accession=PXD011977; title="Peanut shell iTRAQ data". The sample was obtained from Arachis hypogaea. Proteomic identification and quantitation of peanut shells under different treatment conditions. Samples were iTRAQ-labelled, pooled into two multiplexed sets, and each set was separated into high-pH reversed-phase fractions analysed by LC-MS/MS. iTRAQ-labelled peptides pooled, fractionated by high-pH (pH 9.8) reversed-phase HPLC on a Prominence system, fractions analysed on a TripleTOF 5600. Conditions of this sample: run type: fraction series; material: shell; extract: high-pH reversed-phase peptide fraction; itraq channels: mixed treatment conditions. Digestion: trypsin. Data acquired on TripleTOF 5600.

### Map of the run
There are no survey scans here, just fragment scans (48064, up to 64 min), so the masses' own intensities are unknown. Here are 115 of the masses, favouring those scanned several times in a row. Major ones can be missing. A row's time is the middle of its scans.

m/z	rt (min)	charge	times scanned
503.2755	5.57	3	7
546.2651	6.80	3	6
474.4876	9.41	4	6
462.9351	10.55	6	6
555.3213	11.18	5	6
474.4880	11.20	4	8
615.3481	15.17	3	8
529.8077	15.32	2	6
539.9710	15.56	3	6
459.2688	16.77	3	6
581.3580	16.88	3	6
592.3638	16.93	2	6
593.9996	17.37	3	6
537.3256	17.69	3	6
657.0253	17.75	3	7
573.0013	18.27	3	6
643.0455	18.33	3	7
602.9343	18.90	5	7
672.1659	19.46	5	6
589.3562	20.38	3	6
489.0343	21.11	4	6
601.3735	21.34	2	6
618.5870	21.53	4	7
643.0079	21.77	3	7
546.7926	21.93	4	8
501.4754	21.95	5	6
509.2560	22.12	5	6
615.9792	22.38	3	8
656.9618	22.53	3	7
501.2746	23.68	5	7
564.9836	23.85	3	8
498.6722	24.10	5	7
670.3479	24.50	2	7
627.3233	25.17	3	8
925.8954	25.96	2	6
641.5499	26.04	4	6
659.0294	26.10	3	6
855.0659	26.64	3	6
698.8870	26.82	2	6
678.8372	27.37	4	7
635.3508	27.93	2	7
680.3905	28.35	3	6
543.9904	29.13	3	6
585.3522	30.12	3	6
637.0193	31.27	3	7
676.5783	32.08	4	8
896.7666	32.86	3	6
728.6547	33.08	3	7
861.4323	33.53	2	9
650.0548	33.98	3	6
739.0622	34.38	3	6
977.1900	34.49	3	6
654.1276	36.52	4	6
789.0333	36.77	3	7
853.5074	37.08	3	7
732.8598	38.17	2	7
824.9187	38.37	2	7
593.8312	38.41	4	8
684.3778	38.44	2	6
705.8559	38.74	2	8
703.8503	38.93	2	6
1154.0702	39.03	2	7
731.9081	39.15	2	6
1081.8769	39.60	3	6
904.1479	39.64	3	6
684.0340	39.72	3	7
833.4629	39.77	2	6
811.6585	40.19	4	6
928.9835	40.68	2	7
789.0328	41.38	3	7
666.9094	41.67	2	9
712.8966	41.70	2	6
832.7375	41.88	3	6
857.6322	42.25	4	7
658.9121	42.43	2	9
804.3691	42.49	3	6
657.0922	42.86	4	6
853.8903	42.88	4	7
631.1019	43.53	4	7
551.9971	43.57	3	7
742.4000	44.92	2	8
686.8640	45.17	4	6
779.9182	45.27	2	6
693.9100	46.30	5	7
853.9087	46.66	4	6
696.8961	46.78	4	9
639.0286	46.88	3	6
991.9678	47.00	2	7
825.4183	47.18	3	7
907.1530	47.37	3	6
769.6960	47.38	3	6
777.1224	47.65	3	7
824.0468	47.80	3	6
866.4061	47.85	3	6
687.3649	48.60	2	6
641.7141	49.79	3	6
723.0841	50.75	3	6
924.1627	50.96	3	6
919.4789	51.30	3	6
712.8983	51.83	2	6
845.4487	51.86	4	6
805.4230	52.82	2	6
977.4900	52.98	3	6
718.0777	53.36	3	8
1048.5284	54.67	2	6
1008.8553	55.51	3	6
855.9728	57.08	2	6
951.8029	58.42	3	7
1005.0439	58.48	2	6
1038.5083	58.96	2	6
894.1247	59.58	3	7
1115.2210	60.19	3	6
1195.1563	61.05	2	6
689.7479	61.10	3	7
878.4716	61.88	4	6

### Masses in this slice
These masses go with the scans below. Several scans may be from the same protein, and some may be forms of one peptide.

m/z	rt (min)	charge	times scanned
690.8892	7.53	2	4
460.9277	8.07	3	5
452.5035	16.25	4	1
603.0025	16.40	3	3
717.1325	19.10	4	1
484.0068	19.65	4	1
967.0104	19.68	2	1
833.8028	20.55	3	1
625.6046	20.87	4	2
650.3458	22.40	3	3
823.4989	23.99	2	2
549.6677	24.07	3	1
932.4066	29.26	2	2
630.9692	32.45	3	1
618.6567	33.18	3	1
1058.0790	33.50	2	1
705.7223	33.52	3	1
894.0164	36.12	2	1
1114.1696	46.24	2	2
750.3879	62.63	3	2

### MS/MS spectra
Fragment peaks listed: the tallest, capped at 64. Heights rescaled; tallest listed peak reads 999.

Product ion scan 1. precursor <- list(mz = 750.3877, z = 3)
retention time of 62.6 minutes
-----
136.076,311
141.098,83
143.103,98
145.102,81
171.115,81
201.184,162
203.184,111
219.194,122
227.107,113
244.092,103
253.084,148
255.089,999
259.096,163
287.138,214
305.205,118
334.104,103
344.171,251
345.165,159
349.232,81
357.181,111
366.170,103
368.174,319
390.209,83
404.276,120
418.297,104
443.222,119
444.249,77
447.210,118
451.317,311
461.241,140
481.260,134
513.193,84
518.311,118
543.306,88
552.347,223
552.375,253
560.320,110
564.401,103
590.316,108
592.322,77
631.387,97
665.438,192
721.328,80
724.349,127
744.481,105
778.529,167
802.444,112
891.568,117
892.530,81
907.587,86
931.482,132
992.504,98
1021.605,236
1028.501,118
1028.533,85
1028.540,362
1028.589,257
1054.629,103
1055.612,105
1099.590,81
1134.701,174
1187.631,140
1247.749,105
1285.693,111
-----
Peptide matches:
1) (ac)-MLGVFSSSIVSAPEELVAAGSR (0.90)
Protein: DUF3700 domain-containing protein (Ahy_A01g000831, A0A445ELF9)
What each peak is: 390.209 -> y4, 461.241 -> y5, 560.320 -> y6, 802.444 -> y8, 931.482 -> y9, 1028.540 -> y10, 1099.590 -> y11, 1285.693 -> y13, 287.138 -> b2

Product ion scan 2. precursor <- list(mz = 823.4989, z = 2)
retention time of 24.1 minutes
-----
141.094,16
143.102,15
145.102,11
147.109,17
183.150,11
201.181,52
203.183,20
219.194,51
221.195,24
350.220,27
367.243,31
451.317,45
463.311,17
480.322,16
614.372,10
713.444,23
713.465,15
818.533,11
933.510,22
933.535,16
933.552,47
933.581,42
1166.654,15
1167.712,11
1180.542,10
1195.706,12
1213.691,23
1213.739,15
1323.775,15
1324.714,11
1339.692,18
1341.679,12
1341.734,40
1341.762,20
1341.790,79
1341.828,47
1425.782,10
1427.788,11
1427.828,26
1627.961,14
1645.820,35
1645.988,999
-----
Peptide matches:
1) (itraq8)-LSEVSIVYK(itraq8) (0.40)
Protein: Uncharacterized protein (Ahy_A08g040286, A0A445BYR2), if the peptide is right
What each peak is: 451.317 -> y1, 614.372 -> y2, 713.444 -> y3, 933.552 -> b6, 1195.706 -> b8, 1645.988 -> precursor

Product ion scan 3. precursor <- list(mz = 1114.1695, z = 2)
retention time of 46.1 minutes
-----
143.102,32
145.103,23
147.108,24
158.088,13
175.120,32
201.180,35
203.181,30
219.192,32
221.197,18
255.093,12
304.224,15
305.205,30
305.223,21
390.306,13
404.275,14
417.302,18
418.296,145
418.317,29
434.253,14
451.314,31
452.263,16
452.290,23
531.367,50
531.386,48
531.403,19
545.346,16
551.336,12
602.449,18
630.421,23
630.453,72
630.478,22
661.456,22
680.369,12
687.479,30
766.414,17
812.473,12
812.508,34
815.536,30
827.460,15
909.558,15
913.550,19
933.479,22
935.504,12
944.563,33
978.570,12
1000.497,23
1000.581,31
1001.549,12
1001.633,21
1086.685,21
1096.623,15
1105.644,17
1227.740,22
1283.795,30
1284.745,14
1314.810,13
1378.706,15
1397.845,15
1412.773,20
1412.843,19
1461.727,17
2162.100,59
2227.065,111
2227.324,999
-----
Peptide matches:
1) (itraq8)-ILVGQEGILSTPAVSAVIR (0.99)
Protein: phosphoglucomutase (alpha-D-glucose-1,6-bisphosphate-dependent) (DS421_19g675230, A0A6B9VF09)
What each peak is: 175.120 -> y1, 545.346 -> y5, 812.508 -> y8, 913.550 -> y9, 1000.581 -> y10, 1283.795 -> y13, 1412.843 -> y14, 418.296 -> b1, 531.386 -> b2, 630.453 -> b3, 687.479 -> b4, 815.536 -> b5, 944.563 -> b6, 1227.740 -> b9, 1314.810 -> b10, 1096.623 -> y11-NH3, 1397.845 -> b11-H2O, 390.306 -> a1, 602.449 -> a3, 1105.644 -> precursor-NH3++

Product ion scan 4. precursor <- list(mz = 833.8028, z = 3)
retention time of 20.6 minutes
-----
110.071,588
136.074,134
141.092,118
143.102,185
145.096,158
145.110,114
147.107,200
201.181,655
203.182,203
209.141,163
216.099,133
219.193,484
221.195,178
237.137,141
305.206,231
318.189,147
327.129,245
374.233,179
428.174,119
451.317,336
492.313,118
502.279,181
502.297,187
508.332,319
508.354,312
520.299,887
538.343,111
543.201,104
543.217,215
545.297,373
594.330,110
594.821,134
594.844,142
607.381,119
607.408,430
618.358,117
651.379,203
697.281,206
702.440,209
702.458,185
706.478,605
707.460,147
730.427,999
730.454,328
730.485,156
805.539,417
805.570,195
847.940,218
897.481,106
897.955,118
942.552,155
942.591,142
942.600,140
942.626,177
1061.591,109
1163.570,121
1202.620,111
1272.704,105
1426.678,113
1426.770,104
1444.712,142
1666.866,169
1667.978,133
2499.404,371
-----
Peptide matches:
1) (itraq8)-SQPIPDNTDATIHVVVGK(itraq8) (0.99)
Protein: protein disulfide-isomerase (Ahy_A07g037335, A0A444Y916)
What each peak is: 451.317 -> y1, 508.332 -> y2, 607.408 -> y3, 706.478 -> y4, 805.539 -> y5, 942.600 -> y6, 520.299 -> b2, 730.427 -> b4, 1444.712 -> b11, 847.940 -> b13++, 897.481 -> b14++, 502.297 -> b2-H2O, 492.313 -> a2, 702.440 -> a4, 2499.404 -> precursor, 327.129 -> internal PDN, 428.174 -> internal PDNT, 543.201 -> internal PDNTD, 110.071 -> immonium H

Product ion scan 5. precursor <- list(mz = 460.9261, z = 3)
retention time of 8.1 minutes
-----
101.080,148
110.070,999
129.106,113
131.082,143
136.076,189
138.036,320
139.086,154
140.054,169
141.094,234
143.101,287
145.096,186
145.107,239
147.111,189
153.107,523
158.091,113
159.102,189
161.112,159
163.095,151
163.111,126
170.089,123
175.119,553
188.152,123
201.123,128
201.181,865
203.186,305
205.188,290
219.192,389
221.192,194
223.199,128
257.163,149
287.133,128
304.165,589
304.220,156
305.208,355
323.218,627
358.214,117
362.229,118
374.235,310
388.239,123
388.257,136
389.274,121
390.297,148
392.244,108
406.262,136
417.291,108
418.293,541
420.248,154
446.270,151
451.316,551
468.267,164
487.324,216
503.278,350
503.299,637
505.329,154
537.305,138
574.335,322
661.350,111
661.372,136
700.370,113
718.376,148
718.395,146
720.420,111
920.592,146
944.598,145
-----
Peptide matches:
1) (itraq8)-LSGTGSAGATVR (0.99)
Protein: phosphoglucomutase (alpha-D-glucose-1,6-bisphosphate-dependent) (DS421_19g675230, A0A6B9VF09)
What each peak is: 175.119 -> y1, 446.270 -> y4, 503.299 -> y5, 574.335 -> y6, 661.372 -> y7, 718.376 -> y8, 418.293 -> b1, 505.329 -> b2, 720.420 -> b5, 158.091 -> y1-NH3, 257.163 -> y2-NH3, 358.214 -> y3-NH3, 700.370 -> y8-H2O, 487.324 -> b2-H2O, 390.297 -> a1, 287.133 -> internal SAGA

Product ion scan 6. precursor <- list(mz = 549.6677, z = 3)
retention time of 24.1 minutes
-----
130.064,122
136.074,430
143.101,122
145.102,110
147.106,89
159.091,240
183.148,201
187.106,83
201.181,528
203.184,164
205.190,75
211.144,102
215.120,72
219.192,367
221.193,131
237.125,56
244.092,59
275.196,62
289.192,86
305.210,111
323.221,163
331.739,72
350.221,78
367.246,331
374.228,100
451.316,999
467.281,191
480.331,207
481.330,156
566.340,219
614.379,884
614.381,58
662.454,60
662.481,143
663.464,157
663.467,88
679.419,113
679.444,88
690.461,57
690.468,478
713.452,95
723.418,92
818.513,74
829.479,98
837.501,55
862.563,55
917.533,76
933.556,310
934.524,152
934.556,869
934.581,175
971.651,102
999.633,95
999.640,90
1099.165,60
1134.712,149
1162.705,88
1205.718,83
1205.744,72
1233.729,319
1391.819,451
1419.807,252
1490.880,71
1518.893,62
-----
Peptide matches: not identified

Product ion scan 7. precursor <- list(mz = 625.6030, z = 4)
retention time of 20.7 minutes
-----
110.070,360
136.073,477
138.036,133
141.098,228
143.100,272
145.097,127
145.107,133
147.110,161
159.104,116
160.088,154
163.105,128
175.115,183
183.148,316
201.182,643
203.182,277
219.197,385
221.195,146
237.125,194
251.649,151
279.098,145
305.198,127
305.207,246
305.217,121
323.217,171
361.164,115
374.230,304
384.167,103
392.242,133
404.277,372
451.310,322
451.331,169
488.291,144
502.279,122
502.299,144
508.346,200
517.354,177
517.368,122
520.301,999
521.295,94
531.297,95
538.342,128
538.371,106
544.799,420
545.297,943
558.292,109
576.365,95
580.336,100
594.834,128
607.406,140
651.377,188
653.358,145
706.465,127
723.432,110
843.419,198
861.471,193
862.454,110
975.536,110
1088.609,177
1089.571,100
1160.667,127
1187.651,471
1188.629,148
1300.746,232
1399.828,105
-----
The same neutral mass as scan 4, in a different charge state and at about the same time. Shared peaks include that scan's b2, y1, y3 and y4.
Peptide matches:
1) (itraq8)-SQPIPDNTDATIHVVVGK(itraq8) (0.90)
Protein: protein disulfide-isomerase (Ahy_A07g037335, A0A444Y916)
What each peak is: 451.310 -> y1, 508.346 -> y2, 607.406 -> y3, 706.465 -> y4, 392.242 -> b1, 520.301 -> b2, 502.299 -> b2-H2O, 110.070 -> immonium H

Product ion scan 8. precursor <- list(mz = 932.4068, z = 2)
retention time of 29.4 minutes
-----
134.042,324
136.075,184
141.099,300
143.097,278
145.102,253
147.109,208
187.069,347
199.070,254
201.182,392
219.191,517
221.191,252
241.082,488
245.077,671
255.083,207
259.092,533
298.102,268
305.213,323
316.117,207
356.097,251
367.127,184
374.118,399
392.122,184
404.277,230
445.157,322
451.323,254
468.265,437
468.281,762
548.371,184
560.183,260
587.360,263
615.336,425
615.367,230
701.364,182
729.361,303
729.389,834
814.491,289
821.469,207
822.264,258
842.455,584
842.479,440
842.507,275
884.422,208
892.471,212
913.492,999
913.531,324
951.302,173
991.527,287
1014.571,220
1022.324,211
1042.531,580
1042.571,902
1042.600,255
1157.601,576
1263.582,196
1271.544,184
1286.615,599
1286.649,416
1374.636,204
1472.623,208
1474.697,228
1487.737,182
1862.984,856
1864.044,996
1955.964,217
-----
Peptide matches:
1) (itraq8)-YFNIAEN(deam)EGEEED (0.95)
Protein: 60S ribosomal protein (Ahy_A06g027370, A0A444YJU5)
What each peak is: 392.122 -> y3, 822.264 -> y7, 951.302 -> y8, 1022.324 -> y9, 468.281 -> b1, 615.336 -> b2, 729.389 -> b3, 842.479 -> b4, 913.492 -> b5, 1042.571 -> b6, 1157.601 -> b7, 1286.615 -> b8, 245.077 -> y2-H2O, 374.118 -> y3-H2O, 560.183 -> y5-H2O, 587.360 -> a2, 445.157 -> internal AEN(deam)E, 136.075 -> immonium Y, 305.213 -> tag ion

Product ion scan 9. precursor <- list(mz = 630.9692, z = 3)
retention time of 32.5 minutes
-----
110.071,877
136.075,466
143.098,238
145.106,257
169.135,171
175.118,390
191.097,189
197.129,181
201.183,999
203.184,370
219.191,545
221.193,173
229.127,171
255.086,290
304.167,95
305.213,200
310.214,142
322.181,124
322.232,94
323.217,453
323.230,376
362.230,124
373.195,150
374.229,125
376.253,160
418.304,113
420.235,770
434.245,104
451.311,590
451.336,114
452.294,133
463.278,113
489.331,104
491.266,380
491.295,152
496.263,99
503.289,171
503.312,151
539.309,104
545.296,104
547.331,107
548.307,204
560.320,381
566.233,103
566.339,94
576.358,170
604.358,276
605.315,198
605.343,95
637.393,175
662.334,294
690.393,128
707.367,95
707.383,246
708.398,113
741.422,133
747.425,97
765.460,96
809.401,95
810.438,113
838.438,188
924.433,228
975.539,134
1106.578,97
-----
Peptide matches:
1) (itraq8)-DAGGGFDEMFGGSIAR (0.99)
Protein: J domain-containing protein (Ahy_B03g063753, A0A444ZXX6)
What each peak is: 175.118 -> y1, 503.289 -> y5, 560.320 -> y6, 707.383 -> y7, 420.235 -> b1, 491.266 -> b2, 548.307 -> b3, 605.315 -> b4, 662.334 -> b5, 809.401 -> b6, 924.433 -> b7, 229.127 -> y2-NH3, 463.278 -> a2, 305.213 -> tag ion

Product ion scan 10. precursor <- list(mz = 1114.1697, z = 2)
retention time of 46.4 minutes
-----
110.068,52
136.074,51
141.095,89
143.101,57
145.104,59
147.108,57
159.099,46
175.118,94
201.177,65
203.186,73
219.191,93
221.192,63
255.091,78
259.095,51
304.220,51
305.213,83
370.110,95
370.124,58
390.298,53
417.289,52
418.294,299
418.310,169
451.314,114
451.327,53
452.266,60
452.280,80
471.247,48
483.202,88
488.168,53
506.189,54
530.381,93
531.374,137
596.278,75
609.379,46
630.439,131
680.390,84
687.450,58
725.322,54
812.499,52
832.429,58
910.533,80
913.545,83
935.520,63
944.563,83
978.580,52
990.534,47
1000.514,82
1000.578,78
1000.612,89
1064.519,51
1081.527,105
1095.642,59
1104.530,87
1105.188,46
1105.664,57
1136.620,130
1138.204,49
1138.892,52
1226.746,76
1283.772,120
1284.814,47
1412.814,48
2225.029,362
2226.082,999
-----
The same precursor as scan 3 and at about the same time. Shared peaks include that scan's b3, b6, y1, y8, y9, y10, y13 and y14.
Peptide matches:
1) (itraq8)-ILVGQEGILSTPAVSAVIR (0.99)
Protein: phosphoglucomutase (alpha-D-glucose-1,6-bisphosphate-dependent) (DS421_19g675230, A0A6B9VF09)
What each peak is: 175.118 -> y1, 812.499 -> y8, 913.545 -> y9, 1000.578 -> y10, 1226.746 -> y12, 1283.772 -> y13, 1412.814 -> y14, 418.294 -> b1, 531.374 -> b2, 630.439 -> b3, 944.563 -> b6, 1095.642 -> y11-H2O, 390.298 -> a1, 1105.664 -> precursor-NH3++, 305.213 -> tag ion

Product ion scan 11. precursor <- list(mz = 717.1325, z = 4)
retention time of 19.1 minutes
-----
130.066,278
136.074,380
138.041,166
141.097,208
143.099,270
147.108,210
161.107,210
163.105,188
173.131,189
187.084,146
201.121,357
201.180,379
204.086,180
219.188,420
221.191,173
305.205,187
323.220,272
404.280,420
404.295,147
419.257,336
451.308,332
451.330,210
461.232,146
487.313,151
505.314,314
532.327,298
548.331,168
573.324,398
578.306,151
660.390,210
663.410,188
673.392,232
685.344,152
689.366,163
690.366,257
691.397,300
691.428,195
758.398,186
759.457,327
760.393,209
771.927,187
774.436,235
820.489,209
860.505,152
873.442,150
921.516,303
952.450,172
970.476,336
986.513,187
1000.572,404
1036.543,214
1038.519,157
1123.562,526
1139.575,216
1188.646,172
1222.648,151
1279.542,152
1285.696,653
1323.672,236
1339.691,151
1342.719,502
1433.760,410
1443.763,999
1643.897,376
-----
Peptide matches:
1) (itraq8)-VTWTEN(deam)SVTVTGPPRDPSGQK(itraq8) (0.95)
Protein: 3-phosphoshikimate 1-carboxyvinyltransferase (Ahy_A02g005399, A0A445E6M8)
What each peak is: 820.489 -> y5, 1188.646 -> y8, 1285.696 -> y9, 1342.719 -> y10, 1443.763 -> y11, 771.927 -> y12++, 1643.897 -> y13, 404.280 -> b1, 691.397 -> b3, 921.516 -> b5, 1036.543 -> b6, 1123.562 -> b7, 1222.648 -> b8, 1323.672 -> b9, 487.313 -> b2-H2O, 673.392 -> b3-H2O, 774.436 -> b4-H2O, 663.410 -> a3

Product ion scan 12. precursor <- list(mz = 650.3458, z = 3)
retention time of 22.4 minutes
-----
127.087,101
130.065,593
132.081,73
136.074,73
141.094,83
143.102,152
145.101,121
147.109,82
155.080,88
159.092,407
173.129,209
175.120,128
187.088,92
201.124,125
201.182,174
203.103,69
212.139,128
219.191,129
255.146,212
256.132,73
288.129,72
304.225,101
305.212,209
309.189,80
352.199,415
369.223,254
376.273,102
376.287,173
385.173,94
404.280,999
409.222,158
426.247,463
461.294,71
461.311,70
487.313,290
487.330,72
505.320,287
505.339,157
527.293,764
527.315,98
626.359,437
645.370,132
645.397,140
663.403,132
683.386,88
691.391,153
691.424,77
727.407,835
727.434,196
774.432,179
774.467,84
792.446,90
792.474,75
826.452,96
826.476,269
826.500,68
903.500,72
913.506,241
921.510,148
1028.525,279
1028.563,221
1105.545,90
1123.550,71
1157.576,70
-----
Relative to scan 11, this peptide measures about 916.49 Da lighter. The peaks in common include scan 11's b1 and b7. Shifted by that mass: scan 11's y13 to 727.407 (y7 here).
Peptide matches:
1) (itraq8)-VTWTEN(deam)SVTVTGPPR (0.99)
Protein: 3-phosphoshikimate 1-carboxyvinyltransferase (Ahy_A02g005399, A0A445E6M8)
What each peak is: 175.120 -> y1, 369.223 -> y3, 426.247 -> y4, 527.293 -> y5, 626.359 -> y6, 727.407 -> y7, 826.476 -> y8, 913.506 -> y9, 1028.525 -> y10, 1157.576 -> y11, 404.280 -> b1, 792.446 -> b4, 1123.550 -> b7, 255.146 -> y2-NH3, 352.199 -> y3-NH3, 409.222 -> y4-NH3, 487.313 -> b2-H2O, 1105.545 -> b7-H2O, 376.287 -> a1, 663.403 -> a3, 127.087 -> internal GP-CO, 155.080 -> internal GP, 173.129 -> internal VT-CO, 201.124 -> internal VT, 159.092 -> immonium W, 305.212 -> tag ion

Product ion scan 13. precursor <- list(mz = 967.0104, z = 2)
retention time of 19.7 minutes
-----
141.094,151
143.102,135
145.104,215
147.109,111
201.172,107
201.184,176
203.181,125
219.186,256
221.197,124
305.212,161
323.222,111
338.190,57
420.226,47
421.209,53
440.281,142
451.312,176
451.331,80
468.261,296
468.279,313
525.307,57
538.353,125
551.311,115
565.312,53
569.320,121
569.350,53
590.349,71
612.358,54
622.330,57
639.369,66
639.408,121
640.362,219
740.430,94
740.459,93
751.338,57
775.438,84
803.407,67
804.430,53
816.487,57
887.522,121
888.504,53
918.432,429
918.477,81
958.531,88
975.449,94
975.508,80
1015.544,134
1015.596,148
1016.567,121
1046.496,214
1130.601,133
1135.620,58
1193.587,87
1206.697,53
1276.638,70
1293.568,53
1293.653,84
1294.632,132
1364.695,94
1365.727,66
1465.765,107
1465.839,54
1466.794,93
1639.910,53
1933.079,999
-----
Peptide matches:
1) (itraq8)-YTAYDGAFTTSK(itraq8) (0.99)
Protein: protein disulfide-isomerase (Ahy_A07g037335, A0A444Y916)
What each peak is: 451.312 -> y1, 538.353 -> y2, 639.408 -> y3, 740.459 -> y4, 887.522 -> y5, 1015.596 -> y7, 1130.601 -> y8, 1293.653 -> y9, 1364.695 -> y10, 1465.765 -> y11, 468.279 -> b1, 569.320 -> b2, 640.362 -> b3, 1046.496 -> b7, 1193.587 -> b8, 1294.632 -> b9, 551.311 -> b2-H2O, 1276.638 -> b9-H2O, 440.281 -> a1, 612.358 -> a3, 421.209 -> internal AFTT, 305.212 -> tag ion

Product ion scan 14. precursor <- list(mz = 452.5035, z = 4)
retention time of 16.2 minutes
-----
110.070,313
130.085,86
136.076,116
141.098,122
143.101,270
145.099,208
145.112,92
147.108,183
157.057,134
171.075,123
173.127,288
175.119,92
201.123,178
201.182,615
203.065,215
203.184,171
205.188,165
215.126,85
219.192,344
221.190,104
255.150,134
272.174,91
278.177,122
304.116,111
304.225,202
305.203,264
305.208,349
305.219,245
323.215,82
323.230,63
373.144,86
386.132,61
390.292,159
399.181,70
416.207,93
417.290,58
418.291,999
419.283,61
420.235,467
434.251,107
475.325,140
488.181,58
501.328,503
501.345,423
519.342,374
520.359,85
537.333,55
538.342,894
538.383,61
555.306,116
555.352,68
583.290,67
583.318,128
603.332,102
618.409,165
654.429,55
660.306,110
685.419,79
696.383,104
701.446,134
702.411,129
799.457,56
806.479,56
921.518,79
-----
Peptide matches:
1) (itraq8)-ITVTSDSNFSK(itraq8) (0.99)
Protein: 60S ribosomal protein (Ahy_A06g027370, A0A444YJU5)
What each peak is: 538.342 -> y2, 685.419 -> y3, 799.457 -> y4, 418.291 -> b1, 519.342 -> b2, 618.409 -> b3, 806.479 -> b5, 921.518 -> b6, 501.328 -> b2-H2O, 701.446 -> b4-H2O, 390.292 -> a1

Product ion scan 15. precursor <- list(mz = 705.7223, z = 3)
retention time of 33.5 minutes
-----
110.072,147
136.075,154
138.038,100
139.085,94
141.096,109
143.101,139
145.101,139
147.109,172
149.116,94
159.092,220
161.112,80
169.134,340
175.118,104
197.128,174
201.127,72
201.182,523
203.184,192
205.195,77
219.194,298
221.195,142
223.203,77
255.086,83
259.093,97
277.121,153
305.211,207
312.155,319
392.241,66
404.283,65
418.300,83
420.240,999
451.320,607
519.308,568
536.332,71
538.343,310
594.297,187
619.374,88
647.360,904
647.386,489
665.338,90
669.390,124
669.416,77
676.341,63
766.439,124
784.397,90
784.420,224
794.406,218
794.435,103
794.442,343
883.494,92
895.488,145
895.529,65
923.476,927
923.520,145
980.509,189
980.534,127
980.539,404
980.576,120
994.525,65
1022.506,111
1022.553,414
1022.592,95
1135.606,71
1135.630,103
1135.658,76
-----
Peptide matches:
1) (itraq8)-DVQFEVIPVDMSK(itraq8) (0.99)
Protein: glutathione transferase (GST, C7F8A3)
What each peak is: 451.320 -> y1, 538.343 -> y2, 669.390 -> y3, 784.420 -> y4, 883.494 -> y5, 980.539 -> y6, 420.240 -> b1, 519.308 -> b2, 647.360 -> b3, 794.435 -> b4, 923.476 -> b5, 1022.553 -> b6, 1135.630 -> b7, 392.241 -> a1, 619.374 -> a3, 766.439 -> a4, 895.488 -> a5, 169.134 -> internal PV-CO, 197.128 -> internal PV, 277.121 -> internal FE, 312.155 -> internal PVD, 305.211 -> tag ion

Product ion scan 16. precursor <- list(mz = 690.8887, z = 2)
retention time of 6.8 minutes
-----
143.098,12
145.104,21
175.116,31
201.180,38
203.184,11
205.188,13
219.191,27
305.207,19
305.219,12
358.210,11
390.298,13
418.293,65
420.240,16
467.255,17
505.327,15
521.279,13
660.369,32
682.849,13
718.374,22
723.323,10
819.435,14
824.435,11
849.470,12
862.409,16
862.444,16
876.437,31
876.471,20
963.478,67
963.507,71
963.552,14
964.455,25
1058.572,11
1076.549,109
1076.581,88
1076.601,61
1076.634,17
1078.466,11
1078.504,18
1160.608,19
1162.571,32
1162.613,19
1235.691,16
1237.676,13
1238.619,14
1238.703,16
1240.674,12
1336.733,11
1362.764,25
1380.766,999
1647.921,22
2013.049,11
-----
The same neutral mass as scan 5, in a different charge state. Shared peaks include that scan's b1, b2, y1 and y8.
Peptide matches:
1) (itraq8)-LSGTGSAGATVR (0.90)
Protein: phosphoglucomutase (alpha-D-glucose-1,6-bisphosphate-dependent) (DS421_19g675230, A0A6B9VF09)
What each peak is: 175.116 -> y1, 718.374 -> y8, 819.435 -> y9, 876.437 -> y10, 963.478 -> y11, 418.293 -> b1, 505.327 -> b2, 358.210 -> y3-NH3, 390.298 -> a1, 1380.766 -> precursor, 305.207 -> tag ion

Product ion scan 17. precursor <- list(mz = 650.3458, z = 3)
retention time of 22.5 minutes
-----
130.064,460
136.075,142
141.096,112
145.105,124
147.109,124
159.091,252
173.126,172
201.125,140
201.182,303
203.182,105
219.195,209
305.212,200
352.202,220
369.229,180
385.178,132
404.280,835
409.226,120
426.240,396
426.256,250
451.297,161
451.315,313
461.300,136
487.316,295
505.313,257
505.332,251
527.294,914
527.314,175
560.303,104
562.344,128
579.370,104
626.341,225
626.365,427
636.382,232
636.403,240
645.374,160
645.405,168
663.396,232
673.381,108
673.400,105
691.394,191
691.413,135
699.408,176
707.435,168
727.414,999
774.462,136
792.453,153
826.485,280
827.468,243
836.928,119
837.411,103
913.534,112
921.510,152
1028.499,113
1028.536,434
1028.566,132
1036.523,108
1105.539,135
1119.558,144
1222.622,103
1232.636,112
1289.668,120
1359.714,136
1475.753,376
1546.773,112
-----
Same precursor as scan 12 and at about the same time. Shared peaks include scan 12's b4, y3, y4, y5, y6, y7, y8 and y10.
Peptide matches:
1) (itraq8)-VTWTEN(deam)SVTVTGPPR (0.99)
Protein: 3-phosphoshikimate 1-carboxyvinyltransferase (Ahy_A02g005399, A0A445E6M8)
What each peak is: 369.229 -> y3, 426.240 -> y4, 527.294 -> y5, 626.365 -> y6, 727.414 -> y7, 826.485 -> y8, 1028.536 -> y10, 404.280 -> b1, 505.332 -> b2, 691.413 -> b3, 792.453 -> b4, 921.510 -> b5, 1036.523 -> b6, 1222.622 -> b8, 352.202 -> y3-NH3, 409.226 -> y4-NH3, 487.316 -> b2-H2O, 673.400 -> b3-H2O, 1105.539 -> b7-H2O, 201.125 -> internal VT, 159.091 -> immonium W, 305.212 -> tag ion

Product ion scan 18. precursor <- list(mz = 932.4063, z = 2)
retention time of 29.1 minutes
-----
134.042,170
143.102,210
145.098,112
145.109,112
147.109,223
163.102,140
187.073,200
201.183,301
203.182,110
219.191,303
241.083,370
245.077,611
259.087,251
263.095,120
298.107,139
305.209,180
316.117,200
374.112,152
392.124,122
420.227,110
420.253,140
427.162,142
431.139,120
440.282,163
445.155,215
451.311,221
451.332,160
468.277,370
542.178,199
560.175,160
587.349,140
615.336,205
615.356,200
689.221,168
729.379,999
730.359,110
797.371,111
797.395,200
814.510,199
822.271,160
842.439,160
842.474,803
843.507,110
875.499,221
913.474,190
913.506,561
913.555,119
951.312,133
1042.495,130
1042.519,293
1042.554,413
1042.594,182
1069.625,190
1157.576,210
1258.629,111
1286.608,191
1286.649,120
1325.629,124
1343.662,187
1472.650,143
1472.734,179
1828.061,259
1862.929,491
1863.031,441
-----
Same precursor as scan 8 and at about the same time. The peaks in common include that scan's b4, b5, b6, b7, b8, y3, y7 and y8.
Peptide matches:
1) (itraq8)-YFNIAEN(deam)EGEEED (0.99)
Protein: 60S ribosomal protein (Ahy_A06g027370, A0A444YJU5)
What each peak is: 134.042 -> y1, 392.124 -> y3, 822.271 -> y7, 951.312 -> y8, 468.277 -> b1, 615.336 -> b2, 729.379 -> b3, 842.474 -> b4, 913.506 -> b5, 1042.554 -> b6, 1157.576 -> b7, 1286.608 -> b8, 1343.662 -> b9, 245.077 -> y2-H2O, 560.175 -> y5-H2O, 689.221 -> y6-H2O, 1325.629 -> b9-H2O, 440.282 -> a1, 587.349 -> a2, 1258.629 -> a8, 187.073 -> internal EG, 431.139 -> internal EN(deam)EG, 445.155 -> internal AEN(deam)E, 305.209 -> tag ion

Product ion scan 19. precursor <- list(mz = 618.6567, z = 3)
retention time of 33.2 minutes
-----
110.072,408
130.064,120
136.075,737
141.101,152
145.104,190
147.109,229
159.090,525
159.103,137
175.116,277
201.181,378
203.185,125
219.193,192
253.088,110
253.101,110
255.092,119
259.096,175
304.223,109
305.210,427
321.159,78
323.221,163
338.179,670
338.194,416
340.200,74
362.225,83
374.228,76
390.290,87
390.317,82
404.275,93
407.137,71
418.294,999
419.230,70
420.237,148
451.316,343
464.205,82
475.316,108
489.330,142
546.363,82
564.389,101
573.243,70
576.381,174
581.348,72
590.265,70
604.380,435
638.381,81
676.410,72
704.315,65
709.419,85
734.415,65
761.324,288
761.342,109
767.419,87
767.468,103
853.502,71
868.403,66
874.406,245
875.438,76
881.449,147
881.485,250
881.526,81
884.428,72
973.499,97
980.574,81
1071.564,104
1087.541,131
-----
Peptide matches:
1) (itraq8)-IWYNVLGNHDYR (0.99)
Protein: Purple acid phosphatase (Ahy_B03g061944, A0A444ZSJ4)
What each peak is: 175.116 -> y1, 338.179 -> y2, 590.265 -> y4, 704.315 -> y5, 761.324 -> y6, 874.406 -> y7, 973.499 -> y8, 1087.541 -> y9, 418.294 -> b1, 604.380 -> b2, 881.485 -> b4, 321.159 -> y2-NH3, 573.243 -> y4-NH3, 576.381 -> a2, 110.072 -> immonium H, 136.075 -> immonium Y, 159.090 -> immonium W, 305.210 -> tag ion

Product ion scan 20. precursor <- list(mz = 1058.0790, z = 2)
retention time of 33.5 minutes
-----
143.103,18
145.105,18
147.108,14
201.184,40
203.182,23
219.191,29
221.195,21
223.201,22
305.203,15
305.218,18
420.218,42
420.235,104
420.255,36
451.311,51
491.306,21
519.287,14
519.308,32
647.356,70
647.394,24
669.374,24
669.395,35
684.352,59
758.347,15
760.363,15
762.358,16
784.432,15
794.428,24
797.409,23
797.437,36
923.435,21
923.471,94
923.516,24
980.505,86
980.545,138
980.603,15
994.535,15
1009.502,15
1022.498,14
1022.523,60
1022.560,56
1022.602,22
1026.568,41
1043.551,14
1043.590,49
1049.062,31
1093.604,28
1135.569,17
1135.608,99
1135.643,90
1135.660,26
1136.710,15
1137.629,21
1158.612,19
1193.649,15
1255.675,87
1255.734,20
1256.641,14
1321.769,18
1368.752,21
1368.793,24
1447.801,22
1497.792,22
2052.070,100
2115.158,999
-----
Same neutral mass as scan 15, in a different charge state and at about the same time. Recurring here: scan 15's b4, b5, b6, b7, y1, y3, y4 and y6.
Peptide matches:
1) (itraq8)-DVQFEVIPVDMSK(itraq8) (0.99)
Protein: glutathione transferase (GST, C7F8A3)
What each peak is: 451.311 -> y1, 669.395 -> y3, 784.432 -> y4, 980.545 -> y6, 1093.604 -> y7, 420.235 -> b1, 519.308 -> b2, 647.356 -> b3, 794.428 -> b4, 923.471 -> b5, 1022.560 -> b6, 1135.643 -> b7, 491.306 -> a2, 1049.062 -> precursor-H2O++, 2115.158 -> precursor

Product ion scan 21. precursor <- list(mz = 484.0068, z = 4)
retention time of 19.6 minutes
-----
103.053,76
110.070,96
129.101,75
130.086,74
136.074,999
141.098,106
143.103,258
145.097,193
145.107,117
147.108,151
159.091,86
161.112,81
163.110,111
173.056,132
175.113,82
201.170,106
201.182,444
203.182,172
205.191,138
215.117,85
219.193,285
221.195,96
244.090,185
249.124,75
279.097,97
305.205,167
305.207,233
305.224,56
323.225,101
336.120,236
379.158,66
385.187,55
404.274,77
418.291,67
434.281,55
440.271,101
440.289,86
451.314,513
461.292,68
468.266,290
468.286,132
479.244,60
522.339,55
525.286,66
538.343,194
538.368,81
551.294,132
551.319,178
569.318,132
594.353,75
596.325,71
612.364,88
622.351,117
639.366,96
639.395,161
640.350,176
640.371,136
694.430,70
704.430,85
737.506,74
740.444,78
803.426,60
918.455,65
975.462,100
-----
Same neutral mass as scan 13, at another charge and at about the same time. Shared peaks include that scan's b2, b3, y1, y2, y3 and y4.
Peptide matches:
1) (itraq8)-YTAYDGAFTTSK(itraq8) (0.99)
Protein: protein disulfide-isomerase (Ahy_A07g037335, A0A444Y916)
What each peak is: 451.314 -> y1, 538.343 -> y2, 639.395 -> y3, 740.444 -> y4, 569.318 -> b2, 640.371 -> b3, 803.426 -> b4, 918.455 -> b5, 975.462 -> b6, 551.319 -> b2-H2O, 622.351 -> b3-H2O, 440.289 -> a1, 612.364 -> a3, 244.090 -> internal DGA, 336.120 -> internal YDG, 136.074 -> immonium Y

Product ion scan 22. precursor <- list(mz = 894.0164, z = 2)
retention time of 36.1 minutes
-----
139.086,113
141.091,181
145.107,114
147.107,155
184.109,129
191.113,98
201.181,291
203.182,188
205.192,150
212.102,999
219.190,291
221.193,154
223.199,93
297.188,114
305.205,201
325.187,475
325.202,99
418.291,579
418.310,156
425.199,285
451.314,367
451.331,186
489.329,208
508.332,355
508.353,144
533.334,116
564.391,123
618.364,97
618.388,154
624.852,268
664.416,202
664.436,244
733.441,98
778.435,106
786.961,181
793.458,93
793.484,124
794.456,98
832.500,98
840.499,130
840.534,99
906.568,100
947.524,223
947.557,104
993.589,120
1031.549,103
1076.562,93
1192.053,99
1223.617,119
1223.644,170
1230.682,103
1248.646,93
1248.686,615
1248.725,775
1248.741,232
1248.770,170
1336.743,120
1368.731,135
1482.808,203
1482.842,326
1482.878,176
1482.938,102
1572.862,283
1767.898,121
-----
Peptide matches:
1) (itraq8)-LAETLDFEIK(itraq8) (0.99)
Protein: J domain-containing protein (Ahy_B03g063753, A0A444ZXX6)
What each peak is: 451.314 -> y1, 564.391 -> y2, 840.499 -> y4, 418.291 -> b1, 489.329 -> b2, 618.364 -> b3, 832.500 -> b5, 947.524 -> b6, 1223.644 -> b8, 1336.743 -> b9, 1076.562 -> b7-H2O

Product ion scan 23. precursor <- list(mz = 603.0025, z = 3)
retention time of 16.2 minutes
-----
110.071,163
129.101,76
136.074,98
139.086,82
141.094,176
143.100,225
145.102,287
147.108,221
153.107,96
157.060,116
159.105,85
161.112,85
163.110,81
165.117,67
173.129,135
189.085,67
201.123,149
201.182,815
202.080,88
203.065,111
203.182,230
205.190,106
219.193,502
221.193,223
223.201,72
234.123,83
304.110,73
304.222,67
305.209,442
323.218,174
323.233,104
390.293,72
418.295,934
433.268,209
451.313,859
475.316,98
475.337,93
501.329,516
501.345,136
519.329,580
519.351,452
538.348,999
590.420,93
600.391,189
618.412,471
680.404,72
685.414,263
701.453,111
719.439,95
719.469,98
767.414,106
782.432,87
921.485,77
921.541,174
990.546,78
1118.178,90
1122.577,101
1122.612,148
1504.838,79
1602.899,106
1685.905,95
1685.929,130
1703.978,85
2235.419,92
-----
Same neutral mass as scan 14, at another charge and at about the same time. Recurring here: that scan's b1, b2, b3, y2 and y3.
Peptide matches:
1) (itraq8)-ITVTSDSNFSK(itraq8) (0.99)
Protein: 60S ribosomal protein (Ahy_A06g027370, A0A444YJU5)
What each peak is: 451.313 -> y1, 538.348 -> y2, 685.414 -> y3, 418.295 -> b1, 519.351 -> b2, 618.412 -> b3, 719.469 -> b4, 1122.577 -> b8, 782.432 -> y4-NH3, 501.329 -> b2-H2O, 600.391 -> b3-H2O, 701.453 -> b4-H2O, 990.546 -> b7-H2O, 590.420 -> a3, 173.129 -> internal TV-CO, 189.085 -> internal TS, 201.123 -> internal TV, 202.080 -> internal SN, 203.065 -> internal SD, 304.110 -> internal TSD, 305.209 -> tag ion

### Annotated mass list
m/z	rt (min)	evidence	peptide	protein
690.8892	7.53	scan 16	(itraq8)-LSGTGSAGATVR	phosphoglucomutase (alpha-D-glucose-1,6-bisphosphate-dependent) (A0A6B9VF09)
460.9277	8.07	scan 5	(itraq8)-LSGTGSAGATVR	phosphoglucomutase (alpha-D-glucose-1,6-bisphosphate-dependent) (A0A6B9VF09)
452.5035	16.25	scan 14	(itraq8)-ITVTSDSNFSK(itraq8)	60S ribosomal protein (A0A444YJU5)
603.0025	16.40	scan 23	(itraq8)-ITVTSDSNFSK(itraq8)	60S ribosomal protein (A0A444YJU5)
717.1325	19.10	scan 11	(itraq8)-VTWTEN(deam)SVTVTGPPRDPSGQK(itraq8)	3-phosphoshikimate 1-carboxyvinyltransferase (A0A445E6M8)
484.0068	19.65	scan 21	(itraq8)-YTAYDGAFTTSK(itraq8)	protein disulfide-isomerase (A0A444Y916)
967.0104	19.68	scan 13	(itraq8)-YTAYDGAFTTSK(itraq8)	protein disulfide-isomerase (A0A444Y916)
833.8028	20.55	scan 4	(itraq8)-SQPIPDNTDATIHVVVGK(itraq8)	protein disulfide-isomerase (A0A444Y916)
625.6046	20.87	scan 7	(itraq8)-SQPIPDNTDATIHVVVGK(itraq8)	protein disulfide-isomerase (A0A444Y916)
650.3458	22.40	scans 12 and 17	(itraq8)-VTWTEN(deam)SVTVTGPPR	3-phosphoshikimate 1-carboxyvinyltransferase (A0A445E6M8)
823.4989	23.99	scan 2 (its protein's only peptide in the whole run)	(itraq8)-LSEVSIVYK(itraq8) (only a guess)	Uncharacterized protein (A0A445BYR2), if the peptide is right (rests on one peptide)
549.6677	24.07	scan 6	unknown	-
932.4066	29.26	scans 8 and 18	(itraq8)-YFNIAEN(deam)EGEEED	60S ribosomal protein (A0A444YJU5)
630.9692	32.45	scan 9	(itraq8)-DAGGGFDEMFGGSIAR	J domain-containing protein (A0A444ZXX6)
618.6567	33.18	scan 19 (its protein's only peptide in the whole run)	(itraq8)-IWYNVLGNHDYR	Purple acid phosphatase (A0A444ZSJ4) (rests on one peptide)
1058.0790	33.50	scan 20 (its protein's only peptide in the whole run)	(itraq8)-DVQFEVIPVDMSK(itraq8)	GST (rests on one peptide)
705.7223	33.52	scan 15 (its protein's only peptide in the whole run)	(itraq8)-DVQFEVIPVDMSK(itraq8)	GST (rests on one peptide)
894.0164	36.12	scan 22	(itraq8)-LAETLDFEIK(itraq8)	J domain-containing protein (A0A444ZXX6)
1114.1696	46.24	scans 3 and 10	(itraq8)-ILVGQEGILSTPAVSAVIR	phosphoglucomutase (alpha-D-glucose-1,6-bisphosphate-dependent) (A0A6B9VF09)
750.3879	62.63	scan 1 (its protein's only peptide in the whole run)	(ac)-MLGVFSSSIVSAPEELVAAGSR	DUF3700 domain-containing protein (A0A445ELF9) (rests on one peptide)

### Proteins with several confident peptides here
- Scans 3, 5, 10 and 16: 2 peptides of phosphoglucomutase (alpha-D-glucose-1,6-bisphosphate-dependent) (DS421_19g675230, A0A6B9VF09). These scans cover residues 155-173 and 570-581 of its 628 residues.
- Scans 4, 7, 13 and 21: 2 peptides of protein disulfide-isomerase (Ahy_A07g037335, A0A444Y916). These scans cover residues 273-284 and 414-431 of its 541 residues.
- Scans 8, 14, 18 and 23: 2 peptides of 60S ribosomal protein (Ahy_A06g027370, A0A444YJU5). These scans cover residues 66-76 and 112-124 of its 124 residues.
- Scans 9 and 22: 2 peptides of J domain-containing protein (Ahy_B03g063753, A0A444ZXX6). These scans cover residues 74-89 and 860-869 of its 959 residues.
- Scans 11, 12 and 17: 2 peptides of 3-phosphoshikimate 1-carboxyvinyltransferase (Ahy_A02g005399, A0A445E6M8). These scans cover residues 379-399 of its 526 residues.